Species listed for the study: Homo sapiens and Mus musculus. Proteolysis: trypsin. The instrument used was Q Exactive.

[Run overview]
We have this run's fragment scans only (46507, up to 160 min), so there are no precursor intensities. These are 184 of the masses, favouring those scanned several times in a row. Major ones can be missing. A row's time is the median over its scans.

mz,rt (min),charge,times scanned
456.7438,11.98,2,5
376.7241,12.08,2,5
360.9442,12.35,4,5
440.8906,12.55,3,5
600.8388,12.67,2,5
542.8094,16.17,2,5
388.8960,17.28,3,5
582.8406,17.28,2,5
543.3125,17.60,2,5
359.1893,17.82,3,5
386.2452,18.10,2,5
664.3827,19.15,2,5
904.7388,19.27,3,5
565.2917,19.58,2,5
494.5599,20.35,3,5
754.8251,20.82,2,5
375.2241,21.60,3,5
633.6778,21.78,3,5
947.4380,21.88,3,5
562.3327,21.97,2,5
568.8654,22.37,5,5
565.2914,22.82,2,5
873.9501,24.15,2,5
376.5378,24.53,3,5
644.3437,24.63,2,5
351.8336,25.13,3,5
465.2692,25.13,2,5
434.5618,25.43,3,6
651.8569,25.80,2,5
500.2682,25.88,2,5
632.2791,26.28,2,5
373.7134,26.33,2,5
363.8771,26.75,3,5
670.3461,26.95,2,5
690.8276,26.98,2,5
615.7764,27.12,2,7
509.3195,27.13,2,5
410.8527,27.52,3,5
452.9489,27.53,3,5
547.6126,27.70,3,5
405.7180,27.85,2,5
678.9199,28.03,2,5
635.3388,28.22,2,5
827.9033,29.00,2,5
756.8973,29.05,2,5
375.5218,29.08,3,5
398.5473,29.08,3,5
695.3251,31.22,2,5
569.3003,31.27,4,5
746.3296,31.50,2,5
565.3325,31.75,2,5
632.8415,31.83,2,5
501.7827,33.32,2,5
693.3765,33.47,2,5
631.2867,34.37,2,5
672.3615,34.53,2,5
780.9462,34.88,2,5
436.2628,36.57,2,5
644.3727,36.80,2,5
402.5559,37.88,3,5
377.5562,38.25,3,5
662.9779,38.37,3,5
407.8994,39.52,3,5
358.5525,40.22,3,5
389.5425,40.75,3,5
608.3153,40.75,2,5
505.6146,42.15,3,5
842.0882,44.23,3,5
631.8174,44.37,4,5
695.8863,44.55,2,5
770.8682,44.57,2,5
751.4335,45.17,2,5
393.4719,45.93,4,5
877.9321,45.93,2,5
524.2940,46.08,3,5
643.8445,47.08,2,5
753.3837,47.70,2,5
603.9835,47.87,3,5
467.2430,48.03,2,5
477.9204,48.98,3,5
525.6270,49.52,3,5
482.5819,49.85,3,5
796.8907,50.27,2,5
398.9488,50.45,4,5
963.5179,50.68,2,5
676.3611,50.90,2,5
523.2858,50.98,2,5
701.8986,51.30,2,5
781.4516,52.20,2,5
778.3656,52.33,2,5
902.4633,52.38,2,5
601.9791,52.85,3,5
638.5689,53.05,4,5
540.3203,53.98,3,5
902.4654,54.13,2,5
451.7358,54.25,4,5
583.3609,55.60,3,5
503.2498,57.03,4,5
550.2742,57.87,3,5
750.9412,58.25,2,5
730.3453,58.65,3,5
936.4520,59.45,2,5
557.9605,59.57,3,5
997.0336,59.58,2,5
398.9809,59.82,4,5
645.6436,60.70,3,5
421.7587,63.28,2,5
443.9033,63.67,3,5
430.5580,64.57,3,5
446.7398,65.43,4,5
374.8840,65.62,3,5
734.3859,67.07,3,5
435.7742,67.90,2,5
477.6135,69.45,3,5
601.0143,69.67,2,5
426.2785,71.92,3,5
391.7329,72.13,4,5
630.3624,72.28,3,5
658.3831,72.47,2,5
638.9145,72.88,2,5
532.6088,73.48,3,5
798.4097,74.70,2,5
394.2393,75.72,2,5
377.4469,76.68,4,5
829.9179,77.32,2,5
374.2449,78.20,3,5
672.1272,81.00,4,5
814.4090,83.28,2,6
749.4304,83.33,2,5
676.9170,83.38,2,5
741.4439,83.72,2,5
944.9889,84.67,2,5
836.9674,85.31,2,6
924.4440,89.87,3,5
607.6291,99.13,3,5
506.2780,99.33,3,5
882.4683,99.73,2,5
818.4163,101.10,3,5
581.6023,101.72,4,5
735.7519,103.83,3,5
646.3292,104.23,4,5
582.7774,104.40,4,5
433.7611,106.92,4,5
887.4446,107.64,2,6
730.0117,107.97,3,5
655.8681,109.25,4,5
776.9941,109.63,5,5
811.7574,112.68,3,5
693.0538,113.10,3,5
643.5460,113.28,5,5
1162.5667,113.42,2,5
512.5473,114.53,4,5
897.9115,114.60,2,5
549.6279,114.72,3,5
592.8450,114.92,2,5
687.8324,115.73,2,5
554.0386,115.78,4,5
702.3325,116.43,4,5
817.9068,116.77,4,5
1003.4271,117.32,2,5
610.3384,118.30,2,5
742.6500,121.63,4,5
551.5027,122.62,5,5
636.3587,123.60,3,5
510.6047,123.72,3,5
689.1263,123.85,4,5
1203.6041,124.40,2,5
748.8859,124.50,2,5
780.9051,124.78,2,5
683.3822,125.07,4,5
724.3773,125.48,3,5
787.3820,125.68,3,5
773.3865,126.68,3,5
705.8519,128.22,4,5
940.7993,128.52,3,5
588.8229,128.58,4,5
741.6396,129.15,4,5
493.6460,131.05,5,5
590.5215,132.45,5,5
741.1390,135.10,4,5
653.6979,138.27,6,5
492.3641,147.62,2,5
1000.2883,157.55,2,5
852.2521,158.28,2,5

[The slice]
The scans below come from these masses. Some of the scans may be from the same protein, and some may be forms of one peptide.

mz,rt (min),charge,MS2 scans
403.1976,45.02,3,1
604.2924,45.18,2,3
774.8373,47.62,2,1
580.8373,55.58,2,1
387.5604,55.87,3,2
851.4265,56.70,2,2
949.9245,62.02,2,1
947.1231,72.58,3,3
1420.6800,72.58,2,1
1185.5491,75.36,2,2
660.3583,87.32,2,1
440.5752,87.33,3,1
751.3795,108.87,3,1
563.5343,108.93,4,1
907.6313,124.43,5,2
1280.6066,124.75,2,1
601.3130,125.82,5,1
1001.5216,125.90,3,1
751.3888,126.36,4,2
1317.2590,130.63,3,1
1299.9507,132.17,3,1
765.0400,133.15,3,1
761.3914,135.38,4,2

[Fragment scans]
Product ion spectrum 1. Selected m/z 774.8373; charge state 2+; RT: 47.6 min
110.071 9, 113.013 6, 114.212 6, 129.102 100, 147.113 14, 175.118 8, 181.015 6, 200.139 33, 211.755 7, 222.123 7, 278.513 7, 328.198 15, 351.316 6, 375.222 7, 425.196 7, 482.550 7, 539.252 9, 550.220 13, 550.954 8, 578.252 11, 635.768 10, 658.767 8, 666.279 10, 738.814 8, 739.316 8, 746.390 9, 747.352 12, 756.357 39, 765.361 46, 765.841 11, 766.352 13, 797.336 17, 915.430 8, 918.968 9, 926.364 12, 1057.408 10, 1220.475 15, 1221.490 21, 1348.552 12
Rank 1: AKQYMEEENYDK via the M+1 peak
Confidence: confident
From: Mitochondrial import receptor subunit TOM70 (TOMM70, O94826)
Marked peaks: y1-H2O (129.102); y1 (147.113); b2 (200.139); b3 (328.198); y3 (425.196); y4 (539.252); y11^2 (738.814); y11^2+i (739.316); y6 (797.336); y7 (926.364); y8 (1057.408); y9 (1220.475); y10 (1348.552)

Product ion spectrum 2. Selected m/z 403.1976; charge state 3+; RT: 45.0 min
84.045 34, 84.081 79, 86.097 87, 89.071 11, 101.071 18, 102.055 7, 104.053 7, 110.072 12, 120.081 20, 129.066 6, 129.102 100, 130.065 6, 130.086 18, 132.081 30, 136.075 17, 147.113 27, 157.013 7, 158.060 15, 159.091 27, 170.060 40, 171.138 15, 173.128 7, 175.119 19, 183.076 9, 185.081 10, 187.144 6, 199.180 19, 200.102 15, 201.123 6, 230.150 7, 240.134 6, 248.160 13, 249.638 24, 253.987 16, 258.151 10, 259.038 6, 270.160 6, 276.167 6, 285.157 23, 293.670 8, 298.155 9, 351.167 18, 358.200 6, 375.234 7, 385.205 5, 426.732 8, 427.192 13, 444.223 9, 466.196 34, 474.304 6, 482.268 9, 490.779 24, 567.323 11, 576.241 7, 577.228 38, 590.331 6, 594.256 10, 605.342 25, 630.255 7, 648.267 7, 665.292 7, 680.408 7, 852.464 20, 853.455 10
Rank 1: WKEVAQDCTK
Confidence: confident
From: Mitochondrial import receptor subunit TOM70 (TOMM70, O94826)
Marked peaks: imm E-H2O (84.045); imm K-NH3 (84.081); imm Q (101.071); imm E (102.055); y1-H2O (129.102); y1-NH3 (130.086); y1 (147.113); imm W (159.091); y2-H2O (230.150); y2 (248.160); b2-NH3 (298.155); y3 (351.167); b3-NH3 (427.192); b3 (444.223); y4 (466.196); y5-H2O (576.241); y5-NH3 (577.228); y5 (594.256); y6-NH3 (648.267); y6 (665.292)

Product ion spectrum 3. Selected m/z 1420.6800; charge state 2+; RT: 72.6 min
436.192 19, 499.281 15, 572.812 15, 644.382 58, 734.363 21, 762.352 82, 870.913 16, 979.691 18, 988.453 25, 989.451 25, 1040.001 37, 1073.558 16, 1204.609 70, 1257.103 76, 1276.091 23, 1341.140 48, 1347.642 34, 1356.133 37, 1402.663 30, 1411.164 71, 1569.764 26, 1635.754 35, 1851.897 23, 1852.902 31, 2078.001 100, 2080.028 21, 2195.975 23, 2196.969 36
Rank 1: ASPAPGSGHPEGPGAHLDMNSLDRAQAAK via the M+1 peak
Confidence: fairly confident
From: Mitochondrial import receptor subunit TOM70 (TOMM70, O94826)
Marked peaks: internal PGSGH (436.192); y6 (644.382); b9 (762.352); b11 (988.453); b11+i (989.451); y10 (1073.558); y11 (1204.609); y25^2 (1257.103); b26^2 (1276.091); y27^2 (1341.140); precursor-H2O^2 (1411.164); y14 (1569.764); b18 (1635.754); y18 (1851.897); y18+i (1852.902); y20 (2078.001); b23 (2195.975); b23+i (2196.969)

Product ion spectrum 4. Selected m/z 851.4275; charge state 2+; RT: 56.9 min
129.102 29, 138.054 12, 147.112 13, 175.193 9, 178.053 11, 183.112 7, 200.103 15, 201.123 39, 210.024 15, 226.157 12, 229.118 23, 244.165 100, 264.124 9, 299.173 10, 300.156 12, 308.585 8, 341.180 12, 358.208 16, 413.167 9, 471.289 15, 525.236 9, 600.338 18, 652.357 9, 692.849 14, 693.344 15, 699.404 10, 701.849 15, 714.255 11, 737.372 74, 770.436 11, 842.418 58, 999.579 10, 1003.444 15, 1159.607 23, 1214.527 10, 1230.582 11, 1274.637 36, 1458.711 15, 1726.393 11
Rank 1: EVAQDC(+57.02)TKAVELNPK
Confidence: confident
From: Mitochondrial import receptor subunit TOM70 (TOMM70, O94826)
Marked peaks: y1-H2O (129.102); y1 (147.112); internal AQ (200.103); a2 (201.123); y2-H2O (226.157); b2 (229.118); y2 (244.165); internal VAQ (299.173); b3 (300.156); y3-NH3 (341.180); y3 (358.208); y4 (471.289); b5-H2O (525.236); y5 (600.338); y12-H2O^2 (692.849); y12-NH3^2 (693.344); y6 (699.404); y12^2 (701.849); y13^2 (737.372); y7 (770.436); precursor-H2O^2 (842.418); y9 (999.579); b9 (1003.444); y10 (1159.607); b11-NH3 (1214.527); y11 (1274.637); b13 (1458.711)

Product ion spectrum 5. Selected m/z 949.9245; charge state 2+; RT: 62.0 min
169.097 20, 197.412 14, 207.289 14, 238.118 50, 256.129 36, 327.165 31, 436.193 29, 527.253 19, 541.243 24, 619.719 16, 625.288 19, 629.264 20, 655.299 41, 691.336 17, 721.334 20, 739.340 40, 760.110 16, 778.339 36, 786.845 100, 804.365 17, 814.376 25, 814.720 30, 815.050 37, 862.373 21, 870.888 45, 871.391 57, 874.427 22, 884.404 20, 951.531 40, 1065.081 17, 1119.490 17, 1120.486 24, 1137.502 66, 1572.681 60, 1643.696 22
Rank 1: ASPAPGSGHPEGPGAHLDMN
Confidence: fairly confident
From: Mitochondrial import receptor subunit TOM70 (TOMM70, O94826)
Marked peaks: internal PA (169.097); b3-H2O (238.118); b3 (256.129); b4 (327.165); internal PGSGH (436.193); b8 (625.288); y5 (629.264); y16^2 (786.845); y18-NH3^2 (862.373); y18^2 (870.888); y18^2+i (871.391); y11-H2O (1119.490); y11 (1137.502); y16 (1572.681)

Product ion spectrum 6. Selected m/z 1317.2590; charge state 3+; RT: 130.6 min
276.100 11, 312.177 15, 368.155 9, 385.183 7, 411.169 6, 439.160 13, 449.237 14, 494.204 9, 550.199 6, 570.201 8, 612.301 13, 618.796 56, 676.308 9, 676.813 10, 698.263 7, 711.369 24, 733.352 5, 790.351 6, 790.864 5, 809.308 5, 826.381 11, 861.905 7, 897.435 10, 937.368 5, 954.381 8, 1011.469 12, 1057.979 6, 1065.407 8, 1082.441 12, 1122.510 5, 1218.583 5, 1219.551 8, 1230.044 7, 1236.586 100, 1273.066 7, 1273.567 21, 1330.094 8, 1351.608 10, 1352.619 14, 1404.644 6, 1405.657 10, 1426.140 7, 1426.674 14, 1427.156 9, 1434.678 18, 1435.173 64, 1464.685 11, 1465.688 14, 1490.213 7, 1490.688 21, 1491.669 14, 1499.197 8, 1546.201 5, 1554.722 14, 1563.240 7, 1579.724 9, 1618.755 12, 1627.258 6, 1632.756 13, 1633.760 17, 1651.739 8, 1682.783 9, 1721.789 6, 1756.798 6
Rank 1: GSMYMQQQQPLLSTQDFNMAADIDPQNADVYHHR
Confidence: confident
From: Mitochondrial import receptor subunit TOM70 (TOMM70, O94826)
Marked peaks: b3 (276.100); y2 (312.177); internal QQQ (385.183); a4 (411.169); b4 (439.160); y3 (449.237); b5 (570.201); y4 (612.301); y10^2 (618.796); y11^2 (676.308); y11^2+i (676.813); b6 (698.263); y5 (711.369); y13^2 (790.351); b7-NH3 (809.308); y6 (826.381); y7 (897.435); b8-NH3 (937.368); b8 (954.381); y8 (1011.469); b9-NH3 (1065.407); b9 (1082.441); y9-NH3 (1122.510); y10-H2O (1218.583); y10-NH3 (1219.551); y10 (1236.586); y22^2 (1273.066); y11 (1351.608); y11+i (1352.619); b12 (1405.657); y25-NH3^2 (1426.140); y25^2 (1434.678); y12 (1464.685); y12+i (1465.688); y13 (1579.724); y14-H2O (1632.756); y14-NH3 (1633.760); b15 (1721.789)

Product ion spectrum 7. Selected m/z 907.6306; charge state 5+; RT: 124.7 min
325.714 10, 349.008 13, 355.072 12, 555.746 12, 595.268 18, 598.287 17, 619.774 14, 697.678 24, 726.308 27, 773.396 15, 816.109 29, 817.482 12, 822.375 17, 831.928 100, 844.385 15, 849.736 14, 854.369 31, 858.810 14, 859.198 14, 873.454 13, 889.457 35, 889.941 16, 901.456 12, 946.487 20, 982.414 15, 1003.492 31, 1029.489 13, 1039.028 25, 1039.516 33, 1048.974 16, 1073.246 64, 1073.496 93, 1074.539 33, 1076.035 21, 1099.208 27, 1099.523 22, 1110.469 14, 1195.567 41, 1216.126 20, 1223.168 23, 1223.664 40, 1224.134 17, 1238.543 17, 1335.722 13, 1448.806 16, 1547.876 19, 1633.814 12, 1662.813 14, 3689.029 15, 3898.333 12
Rank 1: RGSMYMQQQQPLLSTQDFNMAADIDPQNADVYHHRGQLK via the M+2 peak
Confidence: tentative
Other candidates: RGSMYMQQQQPLLSTQDFN(+0.98)MAADIDPQNADVYHHRGQLK via the M+1 peak, doubtful; RGSMYMQQQQPLLSTQ(+0.98)DFNMAADIDPQNADVYHHRGQLK via the M+1 peak, doubtful
The extra dalton could be deamidation or an isotope peak.
From: Mitochondrial import receptor subunit TOM70 (TOMM70, O94826)
Marked peaks for the leading candidate: b9^2 (555.746); b5 (595.268); b10^2 (619.774); b6 (726.308); y14^2 (831.928); b7 (854.369); b8 (982.414); y17^2 (1003.492); y18^2 (1039.028); y19^2 (1074.539); b10 (1238.543)

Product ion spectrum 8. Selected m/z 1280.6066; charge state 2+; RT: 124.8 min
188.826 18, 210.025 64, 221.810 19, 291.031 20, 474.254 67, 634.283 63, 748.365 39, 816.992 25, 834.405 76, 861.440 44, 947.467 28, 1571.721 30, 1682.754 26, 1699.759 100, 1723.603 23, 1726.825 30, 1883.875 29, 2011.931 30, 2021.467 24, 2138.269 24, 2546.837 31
Rank 1: AGKYEQAIQC(+57.02)YTEAISLC(+57.02)PTEK
Confidence: fairly confident
From: Mitochondrial import receptor subunit TOM70 (TOMM70, O94826)
Marked peaks: y4 (474.254); y5 (634.283); b7 (748.365); y7 (834.405); b8 (861.440); y13 (1571.721); y14-NH3 (1682.754); y14 (1699.759); b15 (1726.825); y16 (1883.875); y17 (2011.931)

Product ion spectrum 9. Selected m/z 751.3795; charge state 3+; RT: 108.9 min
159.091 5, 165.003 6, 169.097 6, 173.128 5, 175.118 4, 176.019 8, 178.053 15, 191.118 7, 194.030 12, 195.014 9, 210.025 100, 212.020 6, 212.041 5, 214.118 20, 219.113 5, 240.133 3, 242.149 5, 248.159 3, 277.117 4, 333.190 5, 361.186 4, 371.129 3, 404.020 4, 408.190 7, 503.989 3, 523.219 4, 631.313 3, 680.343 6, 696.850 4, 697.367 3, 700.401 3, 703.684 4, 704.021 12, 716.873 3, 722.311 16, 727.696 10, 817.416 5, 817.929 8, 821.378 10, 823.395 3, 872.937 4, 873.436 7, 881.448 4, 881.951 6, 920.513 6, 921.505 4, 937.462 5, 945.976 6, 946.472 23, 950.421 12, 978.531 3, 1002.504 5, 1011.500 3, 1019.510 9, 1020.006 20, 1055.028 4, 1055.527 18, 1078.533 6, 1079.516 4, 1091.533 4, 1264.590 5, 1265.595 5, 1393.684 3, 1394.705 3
Rank 1: AAAFEQLQKWKEVAQDC(+57.02)TK via the M+1 peak
Confidence: confident
From: Mitochondrial import receptor subunit TOM70 (TOMM70, O94826)
Marked peaks: imm W (159.091); b3 (214.118); y2 (248.159); a4 (333.190); b4 (361.186); y3 (408.190); y4 (523.219); y11^2 (696.850); y17^3 (703.684); y17^3+i (704.021); y6 (722.311); y13^2 (817.416); y7 (821.378); y14-NH3^2 (872.937); y14-NH3^2+i (873.436); y14^2 (881.448); y14^2+i (881.951); y15-NH3^2 (937.462); y15^2 (945.976); y15^2+i (946.472); y8 (950.421); y16^2 (1019.510); y16^2+i (1020.006); y17^2 (1055.028); y17^2+i (1055.527); y10 (1264.590); y10+i (1265.595)

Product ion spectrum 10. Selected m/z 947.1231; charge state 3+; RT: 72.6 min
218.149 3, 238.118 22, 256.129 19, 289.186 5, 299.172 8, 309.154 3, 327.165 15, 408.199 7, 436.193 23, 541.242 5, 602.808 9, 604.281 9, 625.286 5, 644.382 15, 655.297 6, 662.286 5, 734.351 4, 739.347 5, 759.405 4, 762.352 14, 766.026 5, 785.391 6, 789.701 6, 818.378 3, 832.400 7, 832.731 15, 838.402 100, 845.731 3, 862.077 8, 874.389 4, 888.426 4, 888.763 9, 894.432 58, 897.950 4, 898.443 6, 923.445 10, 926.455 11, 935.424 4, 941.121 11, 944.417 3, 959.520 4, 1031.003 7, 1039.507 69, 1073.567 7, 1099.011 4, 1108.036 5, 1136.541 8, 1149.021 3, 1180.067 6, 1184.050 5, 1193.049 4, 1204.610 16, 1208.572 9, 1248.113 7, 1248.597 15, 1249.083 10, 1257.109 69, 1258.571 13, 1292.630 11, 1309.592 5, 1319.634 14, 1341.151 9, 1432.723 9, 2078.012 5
Compared with scan 5, this peptide measures about 940.51 Da heavier. Shared peaks include that scan's b3, b4 and b8. Shifted by that mass, divided by the ion's charge: that scan's y11 to 2078.012 (y20 here), y16^2 to 1257.109 (y25^2 here), y18^2 to 1341.151 (y27^2 here).
Rank 1: ASPAPGSGHPEGPGAHLDMNSLDRAQAAK
Confidence: confident
From: Mitochondrial import receptor subunit TOM70 (TOMM70, O94826)
Marked peaks: y2 (218.149); b3-H2O (238.118); b3 (256.129); y3 (289.186); a4 (299.172); b4-H2O (309.154); b4 (327.165); internal PGSGH (436.193); y11^2 (602.808); b8 (625.286); y6 (644.382); y7 (759.405); b9 (762.352); y14^2 (785.391); b18^2 (818.378); y26^3 (862.077); y27^3 (894.432); y17^2 (897.950); y28^3 (923.445); y18^2 (926.455); precursor-H2O^3 (941.121); y9 (959.520); y20-NH3^2 (1031.003); y20^2 (1039.507); y10 (1073.567); y21^2 (1108.036); y22^2 (1136.541); y23^2 (1180.067); y11 (1204.610); y24^2 (1208.572); y25-NH3^2 (1248.597); y25^2 (1257.109); y26^2 (1292.630); y12 (1319.634); y27^2 (1341.151); y13 (1432.723); y20 (2078.012)

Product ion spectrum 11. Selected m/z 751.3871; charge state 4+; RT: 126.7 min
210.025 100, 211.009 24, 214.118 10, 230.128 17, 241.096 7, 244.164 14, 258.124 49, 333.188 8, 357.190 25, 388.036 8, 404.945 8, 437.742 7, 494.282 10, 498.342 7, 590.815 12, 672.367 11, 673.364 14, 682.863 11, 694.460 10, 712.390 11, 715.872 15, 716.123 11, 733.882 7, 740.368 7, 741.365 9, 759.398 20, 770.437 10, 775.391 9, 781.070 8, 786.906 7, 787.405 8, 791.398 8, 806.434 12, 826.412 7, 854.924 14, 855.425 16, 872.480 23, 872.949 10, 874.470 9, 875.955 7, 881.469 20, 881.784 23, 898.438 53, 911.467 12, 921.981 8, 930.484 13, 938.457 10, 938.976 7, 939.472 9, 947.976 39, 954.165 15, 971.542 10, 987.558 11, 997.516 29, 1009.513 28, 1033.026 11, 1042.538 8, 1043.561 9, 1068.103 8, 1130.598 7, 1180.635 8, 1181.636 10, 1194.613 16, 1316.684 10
Rank 1: AAAFEQLQKWKEVAQDC(+57.02)TKAVELNPK
Confidence: tentative
From: Mitochondrial import receptor subunit TOM70 (TOMM70, O94826), if the peptide is right
Marked peaks: b3 (214.118); y2 (244.164); b12^2 (715.872); y7 (770.437); y14^2 (786.906); y14^2+i (787.405); y22^3 (881.469); y23^3 (930.484); y24^3 (954.165)

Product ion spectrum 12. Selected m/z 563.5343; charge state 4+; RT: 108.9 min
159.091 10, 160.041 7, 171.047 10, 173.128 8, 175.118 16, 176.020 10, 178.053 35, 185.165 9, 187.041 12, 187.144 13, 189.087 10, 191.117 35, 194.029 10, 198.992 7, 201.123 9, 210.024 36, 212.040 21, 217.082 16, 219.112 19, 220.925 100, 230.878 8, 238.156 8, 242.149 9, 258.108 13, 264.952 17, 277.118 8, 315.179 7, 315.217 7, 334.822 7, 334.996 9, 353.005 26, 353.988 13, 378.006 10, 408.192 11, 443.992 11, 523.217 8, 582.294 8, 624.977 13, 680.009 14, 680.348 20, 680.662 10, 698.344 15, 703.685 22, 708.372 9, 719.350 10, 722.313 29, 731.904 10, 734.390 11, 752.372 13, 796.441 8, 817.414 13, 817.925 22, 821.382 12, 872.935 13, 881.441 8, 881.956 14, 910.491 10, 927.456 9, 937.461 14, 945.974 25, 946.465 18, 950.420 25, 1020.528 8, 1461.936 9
Rank 1: AAAFEQLQKWKEVAQDC(+57.02)TK
Confidence: confident
From: Mitochondrial import receptor subunit TOM70 (TOMM70, O94826)
Marked peaks: imm W (159.091); y3 (408.192); y4 (523.217); y16^3 (680.009); y16^3+i (680.348); y17^3 (703.685); y6 (722.313); y12-NH3^2 (752.372); y13^2 (817.414); y7 (821.382); y14-NH3^2 (872.935); y14^2 (881.441); y15-NH3^2 (937.461); y15^2 (945.974); y8 (950.420)

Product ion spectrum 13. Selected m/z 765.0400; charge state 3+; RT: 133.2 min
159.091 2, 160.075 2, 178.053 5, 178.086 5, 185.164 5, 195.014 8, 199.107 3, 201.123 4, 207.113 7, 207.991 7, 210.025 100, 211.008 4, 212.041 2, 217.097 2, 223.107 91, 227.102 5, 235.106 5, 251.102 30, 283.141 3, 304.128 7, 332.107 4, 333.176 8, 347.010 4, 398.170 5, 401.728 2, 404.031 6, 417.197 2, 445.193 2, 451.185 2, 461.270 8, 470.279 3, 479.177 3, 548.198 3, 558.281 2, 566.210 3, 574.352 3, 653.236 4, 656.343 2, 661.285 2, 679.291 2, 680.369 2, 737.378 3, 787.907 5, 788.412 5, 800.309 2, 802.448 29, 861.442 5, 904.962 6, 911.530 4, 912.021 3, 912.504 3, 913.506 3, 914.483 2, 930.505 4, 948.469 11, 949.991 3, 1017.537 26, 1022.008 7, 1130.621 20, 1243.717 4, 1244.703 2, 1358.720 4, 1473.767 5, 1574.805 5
Rank 1: SYFSSFTDDIISQPMLKGEK
Confidence: confident
From: Mitochondrial import receptor subunit TOM70 (TOMM70, O94826)
Marked peaks: internal IS (201.123); internal FS-CO (207.113); internal FS-H2O (217.097); a2 (223.107); internal FS (235.106); b2 (251.102); internal TDD (332.107); y3 (333.176); b3 (398.170); y7^2 (401.728); internal TDDI (445.193); internal SFTD (451.185); y4 (461.270); internal PMLK (470.279); internal FTDD (479.177); y5 (574.352); internal PMLKGE (656.343); y13^2 (737.378); y14^2 (787.907); y14^2+i (788.412); y7 (802.448); y15^2 (861.442); y16^2 (904.962); y8-H2O (912.504); y8 (930.505); y17^2 (948.469); y9 (1017.537); y18^2 (1022.008); y10 (1130.621); y11 (1243.717); y12 (1358.720); y13 (1473.767); y14 (1574.805)

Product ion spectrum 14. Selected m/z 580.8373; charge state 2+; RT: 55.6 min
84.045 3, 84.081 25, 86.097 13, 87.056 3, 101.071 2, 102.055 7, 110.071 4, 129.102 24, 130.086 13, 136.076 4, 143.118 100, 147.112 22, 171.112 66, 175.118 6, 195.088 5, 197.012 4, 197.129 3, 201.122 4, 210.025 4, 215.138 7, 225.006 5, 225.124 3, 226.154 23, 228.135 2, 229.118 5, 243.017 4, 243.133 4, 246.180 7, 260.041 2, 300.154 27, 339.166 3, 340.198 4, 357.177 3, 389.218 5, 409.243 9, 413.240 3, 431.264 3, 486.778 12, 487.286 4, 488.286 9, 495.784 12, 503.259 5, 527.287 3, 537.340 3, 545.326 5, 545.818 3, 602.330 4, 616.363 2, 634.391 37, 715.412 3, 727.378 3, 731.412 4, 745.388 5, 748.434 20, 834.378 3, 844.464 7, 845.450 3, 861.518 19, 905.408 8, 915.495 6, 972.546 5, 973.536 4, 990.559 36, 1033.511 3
Rank 1: AVELNPKYVK
Confidence: confident
From: Mitochondrial import receptor subunit TOM70 (TOMM70, O94826)
Marked peaks: imm E-H2O (84.045); imm K-NH3 (84.081); imm L/I (86.097); imm N (87.056); imm E (102.055); y1-H2O (129.102); y1-NH3 (130.086); imm Y (136.076); a2 (143.118); y1 (147.112); b2 (171.112); internal VE-CO (201.122); internal EL-CO (215.138); internal EL-H2O (225.124); internal PK (226.154); internal LN (228.135); internal VE (229.118); internal EL (243.133); y2 (246.180); b3 (300.154); internal ELN-H2O (339.166); internal NPK (340.198); internal ELN (357.177); internal PKY (389.218); y3 (409.243); b4 (413.240); y7^2 (431.264); y8-H2O^2 (486.778); internal PKYV (488.286); y8^2 (495.784); internal NPKY (503.259); b5 (527.287); y4 (537.340); y5 (634.391); y6-NH3 (731.412); y6 (748.434); y7 (861.518); b8 (915.495); y8-H2O (972.546); y8-NH3 (973.536); y8 (990.559)

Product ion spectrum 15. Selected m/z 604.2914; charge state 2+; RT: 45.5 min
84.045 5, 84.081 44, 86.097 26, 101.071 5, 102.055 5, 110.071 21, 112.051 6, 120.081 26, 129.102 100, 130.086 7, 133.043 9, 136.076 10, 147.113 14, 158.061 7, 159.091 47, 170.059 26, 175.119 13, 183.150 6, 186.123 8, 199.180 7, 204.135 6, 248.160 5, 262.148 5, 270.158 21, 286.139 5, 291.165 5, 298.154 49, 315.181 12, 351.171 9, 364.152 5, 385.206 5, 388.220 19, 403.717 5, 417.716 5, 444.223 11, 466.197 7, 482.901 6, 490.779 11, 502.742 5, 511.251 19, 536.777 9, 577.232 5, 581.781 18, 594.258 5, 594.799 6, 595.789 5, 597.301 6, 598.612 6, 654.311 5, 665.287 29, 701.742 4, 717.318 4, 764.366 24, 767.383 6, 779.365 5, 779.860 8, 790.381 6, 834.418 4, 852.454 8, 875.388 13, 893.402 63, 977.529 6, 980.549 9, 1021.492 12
The same neutral mass as scan 2, at another charge. Shared peaks include that scan's b3, y1, y2, y3, y4, y5 and y6.
Rank 1: WKEVAQDCTK
Confidence: confident
From: Mitochondrial import receptor subunit TOM70 (TOMM70, O94826)
Marked peaks: imm E-H2O (84.045); imm K-NH3 (84.081); imm Q (101.071); imm E (102.055); y1-H2O (129.102); y1-NH3 (130.086); y1 (147.113); imm W (159.091); y2 (248.160); b2-NH3 (298.154); b2 (315.181); y3 (351.171); b3 (444.223); y4 (466.197); y9-NH3^2 (502.742); y9^2 (511.251); y5-NH3 (577.232); y5 (594.258); b5-NH3 (597.301); y6 (665.287); y7 (764.366); y8-H2O (875.388); y8 (893.402); y9 (1021.492)

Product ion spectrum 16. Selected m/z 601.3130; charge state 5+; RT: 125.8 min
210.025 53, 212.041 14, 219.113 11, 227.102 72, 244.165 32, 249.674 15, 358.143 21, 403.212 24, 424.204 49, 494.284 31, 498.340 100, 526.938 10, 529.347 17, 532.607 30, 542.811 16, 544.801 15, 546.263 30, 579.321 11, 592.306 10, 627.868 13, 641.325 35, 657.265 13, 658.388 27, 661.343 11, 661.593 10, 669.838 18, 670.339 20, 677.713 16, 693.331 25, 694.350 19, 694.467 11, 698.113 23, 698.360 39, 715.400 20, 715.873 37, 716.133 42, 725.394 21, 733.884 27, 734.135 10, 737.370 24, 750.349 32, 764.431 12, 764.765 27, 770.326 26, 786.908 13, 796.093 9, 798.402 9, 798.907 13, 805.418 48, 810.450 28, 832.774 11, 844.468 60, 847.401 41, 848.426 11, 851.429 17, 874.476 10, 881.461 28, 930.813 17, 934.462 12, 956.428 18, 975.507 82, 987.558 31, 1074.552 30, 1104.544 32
Rank 1: AAAFEQLQKWKEVAQDC(+57.02)TKAVELNPK
Confidence: tentative
From: Mitochondrial import receptor subunit TOM70 (TOMM70, O94826), if the peptide is right
Marked peaks: y2 (244.165); y12-NH3^2 (693.331); b12^2 (715.873); y13^2 (737.370); y14^2 (786.908); y15^2 (851.429); y22^3 (881.461)

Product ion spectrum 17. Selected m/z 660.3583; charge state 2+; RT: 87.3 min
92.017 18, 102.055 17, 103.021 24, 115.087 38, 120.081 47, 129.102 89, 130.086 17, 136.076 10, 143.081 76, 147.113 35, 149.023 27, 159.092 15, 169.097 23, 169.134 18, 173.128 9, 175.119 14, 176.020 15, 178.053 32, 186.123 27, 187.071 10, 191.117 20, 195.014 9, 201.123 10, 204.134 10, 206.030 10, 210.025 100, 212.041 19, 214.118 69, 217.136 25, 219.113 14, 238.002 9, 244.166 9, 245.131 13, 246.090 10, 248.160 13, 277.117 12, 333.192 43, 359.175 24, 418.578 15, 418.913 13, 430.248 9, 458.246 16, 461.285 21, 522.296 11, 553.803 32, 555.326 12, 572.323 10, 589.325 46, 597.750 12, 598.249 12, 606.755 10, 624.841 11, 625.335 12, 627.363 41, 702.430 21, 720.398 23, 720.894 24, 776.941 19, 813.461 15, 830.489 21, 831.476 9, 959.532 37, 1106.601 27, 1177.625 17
Rank 1: AAAFEQLQKWK
Confidence: confident
From: Mitochondrial import receptor subunit TOM70 (TOMM70, O94826)
Marked peaks: imm E (102.055); a2 (115.087); imm F (120.081); y1-H2O (129.102); y1-NH3 (130.086); b2 (143.081); y1 (147.113); imm W (159.092); a3 (186.123); internal AF-CO (191.117); b3 (214.118); internal AF (219.113); internal FE (277.117); y2 (333.192); y3 (461.285); y8^2 (553.803); y4-NH3 (572.323); y9^2 (589.325); y10^2 (624.841); y5 (702.430); y6-NH3 (813.461); y6 (830.489); y7 (959.532); y8 (1106.601); y9 (1177.625)

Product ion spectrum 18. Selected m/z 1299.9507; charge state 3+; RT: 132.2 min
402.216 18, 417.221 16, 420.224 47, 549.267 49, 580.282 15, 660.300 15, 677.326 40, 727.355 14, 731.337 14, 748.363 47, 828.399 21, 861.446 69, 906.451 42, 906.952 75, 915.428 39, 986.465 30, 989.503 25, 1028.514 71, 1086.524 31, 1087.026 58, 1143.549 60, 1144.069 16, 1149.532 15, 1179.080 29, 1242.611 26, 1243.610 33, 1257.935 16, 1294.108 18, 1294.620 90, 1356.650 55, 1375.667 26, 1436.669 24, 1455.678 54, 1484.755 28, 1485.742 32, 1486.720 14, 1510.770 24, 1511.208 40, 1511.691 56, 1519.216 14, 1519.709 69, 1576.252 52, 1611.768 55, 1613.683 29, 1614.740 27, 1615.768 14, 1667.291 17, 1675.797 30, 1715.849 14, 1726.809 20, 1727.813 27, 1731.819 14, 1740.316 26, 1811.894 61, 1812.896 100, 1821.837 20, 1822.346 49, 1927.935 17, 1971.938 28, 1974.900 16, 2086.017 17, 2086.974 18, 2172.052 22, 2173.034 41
Relative to scan 8, the neutral mass is about 1337.63 Da heavier. Shared peaks include that scan's b7, b8 and b15. Moved by the same mass: scan 8's y4 to 1811.894 (y15 here), y5 to 1971.938 (y16 here), y7 to 2172.052 (y18 here).
Rank 1: AGKYEQAIQC(+57.02)YTEAISLC(+57.02)PTEKNVDLSTFYQNR
Confidence: confident
From: Mitochondrial import receptor subunit TOM70 (TOMM70, O94826)
Marked peaks: b4-H2O (402.216); y3 (417.221); b4 (420.224); b5 (549.267); y4 (580.282); b6-NH3 (660.300); b6 (677.326); y5 (727.355); b7-NH3 (731.337); b7 (748.363); y6 (828.399); b8 (861.446); y15^2 (906.451); y15^2+i (906.952); y7 (915.428); y16^2 (986.465); b9 (989.503); y8 (1028.514); y18^2 (1086.524); y18^2+i (1087.026); y9 (1143.549); b10 (1149.532); y10 (1242.611); y10+i (1243.610); y11 (1356.650); y12 (1484.755); y25^2 (1519.216); b15 (1726.809); b15+i (1727.813); y15 (1811.894); y15+i (1812.896); y16 (1971.938); b18 (2086.974); y18 (2172.052)

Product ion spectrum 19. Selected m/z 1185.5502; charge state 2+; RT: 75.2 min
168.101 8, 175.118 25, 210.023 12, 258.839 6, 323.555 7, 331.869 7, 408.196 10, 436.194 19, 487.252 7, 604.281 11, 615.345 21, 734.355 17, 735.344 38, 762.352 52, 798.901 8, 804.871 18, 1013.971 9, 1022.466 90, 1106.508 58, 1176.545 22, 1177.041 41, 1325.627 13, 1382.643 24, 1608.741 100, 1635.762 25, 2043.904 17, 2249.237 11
Against scan 10, this peptide measures about 469.26 Da lighter. Shared peaks include that scan's b9. Moved by the same mass, divided by the ion's charge: scan 10's y6 to 175.118 (y1 here), y11 to 735.344 (y6 here), y20 to 1608.741 (y15 here), y20^2 to 804.871 (y15^2 here), y25^2 to 1022.466 (y20^2 here).
Rank 1: ASPAPGSGHPEGPGAHLDMNSLDR
Confidence: fairly confident
From: Mitochondrial import receptor subunit TOM70 (TOMM70, O94826)
Marked peaks: y1 (175.118); internal PGSGH (436.194); a9 (734.355); y6 (735.344); b9 (762.352); y15^2 (804.871); y20^2 (1022.466); y22^2 (1106.508); precursor-H2O^2 (1176.545); precursor-NH3^2 (1177.041); y12 (1325.627); y13 (1382.643); y15 (1608.741); b18 (1635.762); y20 (2043.904)

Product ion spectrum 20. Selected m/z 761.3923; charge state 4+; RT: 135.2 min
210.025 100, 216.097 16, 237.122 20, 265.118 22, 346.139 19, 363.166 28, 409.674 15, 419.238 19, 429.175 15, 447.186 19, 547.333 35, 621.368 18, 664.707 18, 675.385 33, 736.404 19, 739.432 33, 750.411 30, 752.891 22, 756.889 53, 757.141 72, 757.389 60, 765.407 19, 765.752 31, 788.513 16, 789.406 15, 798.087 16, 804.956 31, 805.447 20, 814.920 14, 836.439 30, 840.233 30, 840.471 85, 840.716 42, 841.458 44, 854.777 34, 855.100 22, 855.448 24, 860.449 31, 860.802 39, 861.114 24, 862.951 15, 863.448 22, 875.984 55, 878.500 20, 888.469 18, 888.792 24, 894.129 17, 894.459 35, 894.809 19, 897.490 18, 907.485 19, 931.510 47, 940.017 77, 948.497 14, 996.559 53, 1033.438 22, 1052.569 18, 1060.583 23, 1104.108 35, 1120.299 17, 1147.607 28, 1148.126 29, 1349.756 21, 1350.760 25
Rank 1: QAYTGNNSSQIQAAMKGFEEVIKKFPR
Confidence: confident
From: Mitochondrial import receptor subunit TOM70 (TOMM70, O94826)
Marked peaks: internal SQ (216.097); internal YT-CO (237.122); internal YT (265.118); b3-NH3 (346.139); b3 (363.166); y3 (419.238); b4-NH3 (447.186); y4 (547.333); y17^3 (664.707); y11^2 (675.385); y19^3 (736.404); y12^2 (739.432); precursor-H2O^4 (756.889); precursor-NH3^4 (757.141); precursor-NH3^4+i (757.389); y20^3 (765.407); y6 (788.513); y13^2 (804.956); y14^2 (840.471); y22^3 (841.458); y23^3 (860.449); y15^2 (875.984); y24^3 (894.129); y24^3+i (894.459); y16-NH3^2 (931.510); y16^2 (940.017); y25^3 (948.497); y17^2 (996.559); b10-H2O (1033.438); y18^2 (1060.583); y19^2 (1104.108); y20^2 (1147.607); y11 (1349.756); y11+i (1350.760)

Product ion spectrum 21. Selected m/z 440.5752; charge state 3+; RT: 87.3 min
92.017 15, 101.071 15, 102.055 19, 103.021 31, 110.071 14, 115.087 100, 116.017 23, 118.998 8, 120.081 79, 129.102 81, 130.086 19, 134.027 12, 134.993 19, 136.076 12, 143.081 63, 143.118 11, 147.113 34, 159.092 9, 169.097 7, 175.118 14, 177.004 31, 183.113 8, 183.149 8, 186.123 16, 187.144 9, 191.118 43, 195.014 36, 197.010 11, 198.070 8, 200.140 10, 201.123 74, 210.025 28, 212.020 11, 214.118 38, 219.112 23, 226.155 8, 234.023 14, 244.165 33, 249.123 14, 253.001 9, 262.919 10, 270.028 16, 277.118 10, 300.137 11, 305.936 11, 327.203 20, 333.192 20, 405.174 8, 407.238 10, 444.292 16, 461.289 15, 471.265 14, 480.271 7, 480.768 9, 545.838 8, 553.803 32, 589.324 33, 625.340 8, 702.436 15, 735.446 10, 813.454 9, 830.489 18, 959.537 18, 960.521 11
Same neutral mass as scan 17, in a different charge state and at about the same time. Shared peaks include that scan's y1, y2, y3, y5, y6, y7, y8^2 and y9^2.
Rank 1: AAAFEQLQKWK
Confidence: confident
From: Mitochondrial import receptor subunit TOM70 (TOMM70, O94826)
Marked peaks: imm Q (101.071); imm E (102.055); a2 (115.087); imm F (120.081); y1-H2O (129.102); y1-NH3 (130.086); b2 (143.081); y1 (147.113); imm W (159.092); a3 (186.123); internal AF-CO (191.118); b3 (214.118); internal AF (219.112); internal FE-CO (249.123); internal FE (277.118); y2 (333.192); internal FEQ (405.174); y6-NH3^2 (407.238); y3 (461.289); y7-H2O^2 (471.265); y7^2 (480.271); y8^2 (553.803); y9^2 (589.324); y5 (702.436); y6-NH3 (813.454); y6 (830.489); y7 (959.537)

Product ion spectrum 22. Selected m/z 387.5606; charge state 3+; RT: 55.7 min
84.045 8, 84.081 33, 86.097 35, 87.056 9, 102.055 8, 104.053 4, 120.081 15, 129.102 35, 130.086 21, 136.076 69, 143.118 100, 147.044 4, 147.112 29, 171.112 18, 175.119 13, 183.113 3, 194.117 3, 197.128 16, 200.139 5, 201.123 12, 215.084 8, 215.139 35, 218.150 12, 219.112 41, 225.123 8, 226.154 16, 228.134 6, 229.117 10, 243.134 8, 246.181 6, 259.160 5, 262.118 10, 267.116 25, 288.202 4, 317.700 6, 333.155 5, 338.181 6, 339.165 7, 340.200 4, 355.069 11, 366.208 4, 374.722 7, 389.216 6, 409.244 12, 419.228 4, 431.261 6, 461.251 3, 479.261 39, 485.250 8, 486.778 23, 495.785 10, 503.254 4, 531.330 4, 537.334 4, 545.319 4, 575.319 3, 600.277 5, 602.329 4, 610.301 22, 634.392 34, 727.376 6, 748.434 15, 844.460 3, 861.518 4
The same neutral mass as scan 14, in a different charge state and at about the same time. Recurring here: scan 14's y2, y3, y4, y5, y6, y7, y7^2 and y8^2.
Rank 1: AVELNPKYVK
Confidence: confident
From: Mitochondrial import receptor subunit TOM70 (TOMM70, O94826)
Marked peaks: imm E-H2O (84.045); imm K-NH3 (84.081); imm L/I (86.097); imm N (87.056); imm E (102.055); y1-H2O (129.102); y1-NH3 (130.086); imm Y (136.076); a2 (143.118); y1 (147.112); b2 (171.112); internal LN-CO (200.139); internal VE-CO (201.123); internal EL-CO (215.139); internal EL-H2O (225.123); internal PK (226.154); internal LN (228.134); internal VE (229.117); internal EL (243.134); y2 (246.181); y5^2 (317.700); internal NPK (340.200); y6-NH3^2 (366.208); y6^2 (374.722); internal PKY (389.216); y3 (409.244); y7^2 (431.261); y8-H2O^2 (486.778); y8^2 (495.785); y4 (537.334); y9^2 (545.319); y5 (634.392); y6 (748.434); y7 (861.518)

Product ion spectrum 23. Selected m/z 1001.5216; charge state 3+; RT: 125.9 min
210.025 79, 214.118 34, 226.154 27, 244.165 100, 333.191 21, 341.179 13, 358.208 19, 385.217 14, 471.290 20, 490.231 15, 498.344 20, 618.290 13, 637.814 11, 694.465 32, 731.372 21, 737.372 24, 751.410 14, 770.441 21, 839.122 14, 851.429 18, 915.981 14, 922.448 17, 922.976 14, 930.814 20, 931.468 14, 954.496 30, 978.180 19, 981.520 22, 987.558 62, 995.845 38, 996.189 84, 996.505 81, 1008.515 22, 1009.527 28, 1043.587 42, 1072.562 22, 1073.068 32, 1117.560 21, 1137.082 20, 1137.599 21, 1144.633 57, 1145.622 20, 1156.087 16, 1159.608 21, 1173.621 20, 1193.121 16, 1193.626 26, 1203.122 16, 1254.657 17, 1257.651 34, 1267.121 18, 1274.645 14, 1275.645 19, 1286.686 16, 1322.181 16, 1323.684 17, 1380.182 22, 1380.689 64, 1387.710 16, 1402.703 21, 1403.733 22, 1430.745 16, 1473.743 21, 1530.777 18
Relative to scan 12, the neutral mass is about 751.43 Da heavier. Moved by the same mass, divided by the ion's charge: that scan's y3 to 1159.608 (y10 here), y4 to 1274.645 (y11 here), y6 to 1473.743 (y13 here), y13^2 to 1193.121 (y20^2 here).
Rank 1: AAAFEQLQKWKEVAQDC(+57.02)TKAVELNPK
Confidence: confident
From: Mitochondrial import receptor subunit TOM70 (TOMM70, O94826)
Marked peaks: b3 (214.118); y2-H2O (226.154); y2 (244.165); y3-NH3 (341.179); y3 (358.208); y4 (471.290); b5 (490.231); b6 (618.290); y11^2 (637.814); b7 (731.372); y13^2 (737.372); y7 (770.441); y15^2 (851.429); precursor-NH3^3 (995.845); y17^2 (1008.515); y18^2 (1072.562); y18^2+i (1073.068); y10 (1159.608); b10 (1173.621); y20^2 (1193.121); y20^2+i (1193.626); b22-H2O^2 (1257.651); y11 (1274.645); y11+i (1275.645); b24^2 (1380.182); b24^2+i (1380.689); y12 (1402.703); b12 (1430.745); y13 (1473.743)

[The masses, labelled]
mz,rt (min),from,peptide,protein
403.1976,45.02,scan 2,WKEVAQDCTK,TOMM70
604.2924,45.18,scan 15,WKEVAQDCTK,TOMM70
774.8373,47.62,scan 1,AKQYMEEENYDK via the M+1 peak,TOMM70
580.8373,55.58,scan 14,AVELNPKYVK,TOMM70
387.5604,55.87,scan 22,AVELNPKYVK,TOMM70
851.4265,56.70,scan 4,EVAQDC(+57.02)TKAVELNPK,TOMM70
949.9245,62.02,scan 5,ASPAPGSGHPEGPGAHLDMN,TOMM70
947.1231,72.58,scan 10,ASPAPGSGHPEGPGAHLDMNSLDRAQAAK,TOMM70
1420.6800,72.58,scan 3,ASPAPGSGHPEGPGAHLDMNSLDRAQAAK via the M+1 peak,TOMM70
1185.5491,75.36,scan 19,ASPAPGSGHPEGPGAHLDMNSLDR,TOMM70
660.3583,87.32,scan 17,AAAFEQLQKWK,TOMM70
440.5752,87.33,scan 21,AAAFEQLQKWK,TOMM70
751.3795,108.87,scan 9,AAAFEQLQKWKEVAQDC(+57.02)TK via the M+1 peak,TOMM70
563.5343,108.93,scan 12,AAAFEQLQKWKEVAQDC(+57.02)TK,TOMM70
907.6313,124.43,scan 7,RGSMYMQQQQPLLSTQDFNMAADIDPQNADVYHHRGQLK via the M+2 peak (uncertain),TOMM70
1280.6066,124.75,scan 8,AGKYEQAIQC(+57.02)YTEAISLC(+57.02)PTEK,TOMM70
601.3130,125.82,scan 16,AAAFEQLQKWKEVAQDC(+57.02)TKAVELNPK (uncertain),"TOMM70, if the peptide is right"
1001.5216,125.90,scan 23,AAAFEQLQKWKEVAQDC(+57.02)TKAVELNPK,TOMM70
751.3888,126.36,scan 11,AAAFEQLQKWKEVAQDC(+57.02)TKAVELNPK (uncertain),"TOMM70, if the peptide is right"
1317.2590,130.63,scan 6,GSMYMQQQQPLLSTQDFNMAADIDPQNADVYHHR,TOMM70
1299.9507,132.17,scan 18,AGKYEQAIQC(+57.02)YTEAISLC(+57.02)PTEKNVDLSTFYQNR,TOMM70
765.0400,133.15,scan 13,SYFSSFTDDIISQPMLKGEK,TOMM70
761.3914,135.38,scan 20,QAYTGNNSSQIQAAMKGFEEVIKKFPR,TOMM70

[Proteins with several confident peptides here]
- Scans 1, 2, 3, 4, 5, 6, 7, 8, 9, 10, 12, 13, 14, 15, 17, 18, 19, 20, 21, 22 and 23: 16 peptides of Mitochondrial import receptor subunit TOM70 (TOMM70, O94826). These scans cover residues 90-118, 127-188, 259-278, 301-312, 373-411 and 448-474 of its 608 residues. Scans 11 and 16 may belong here too.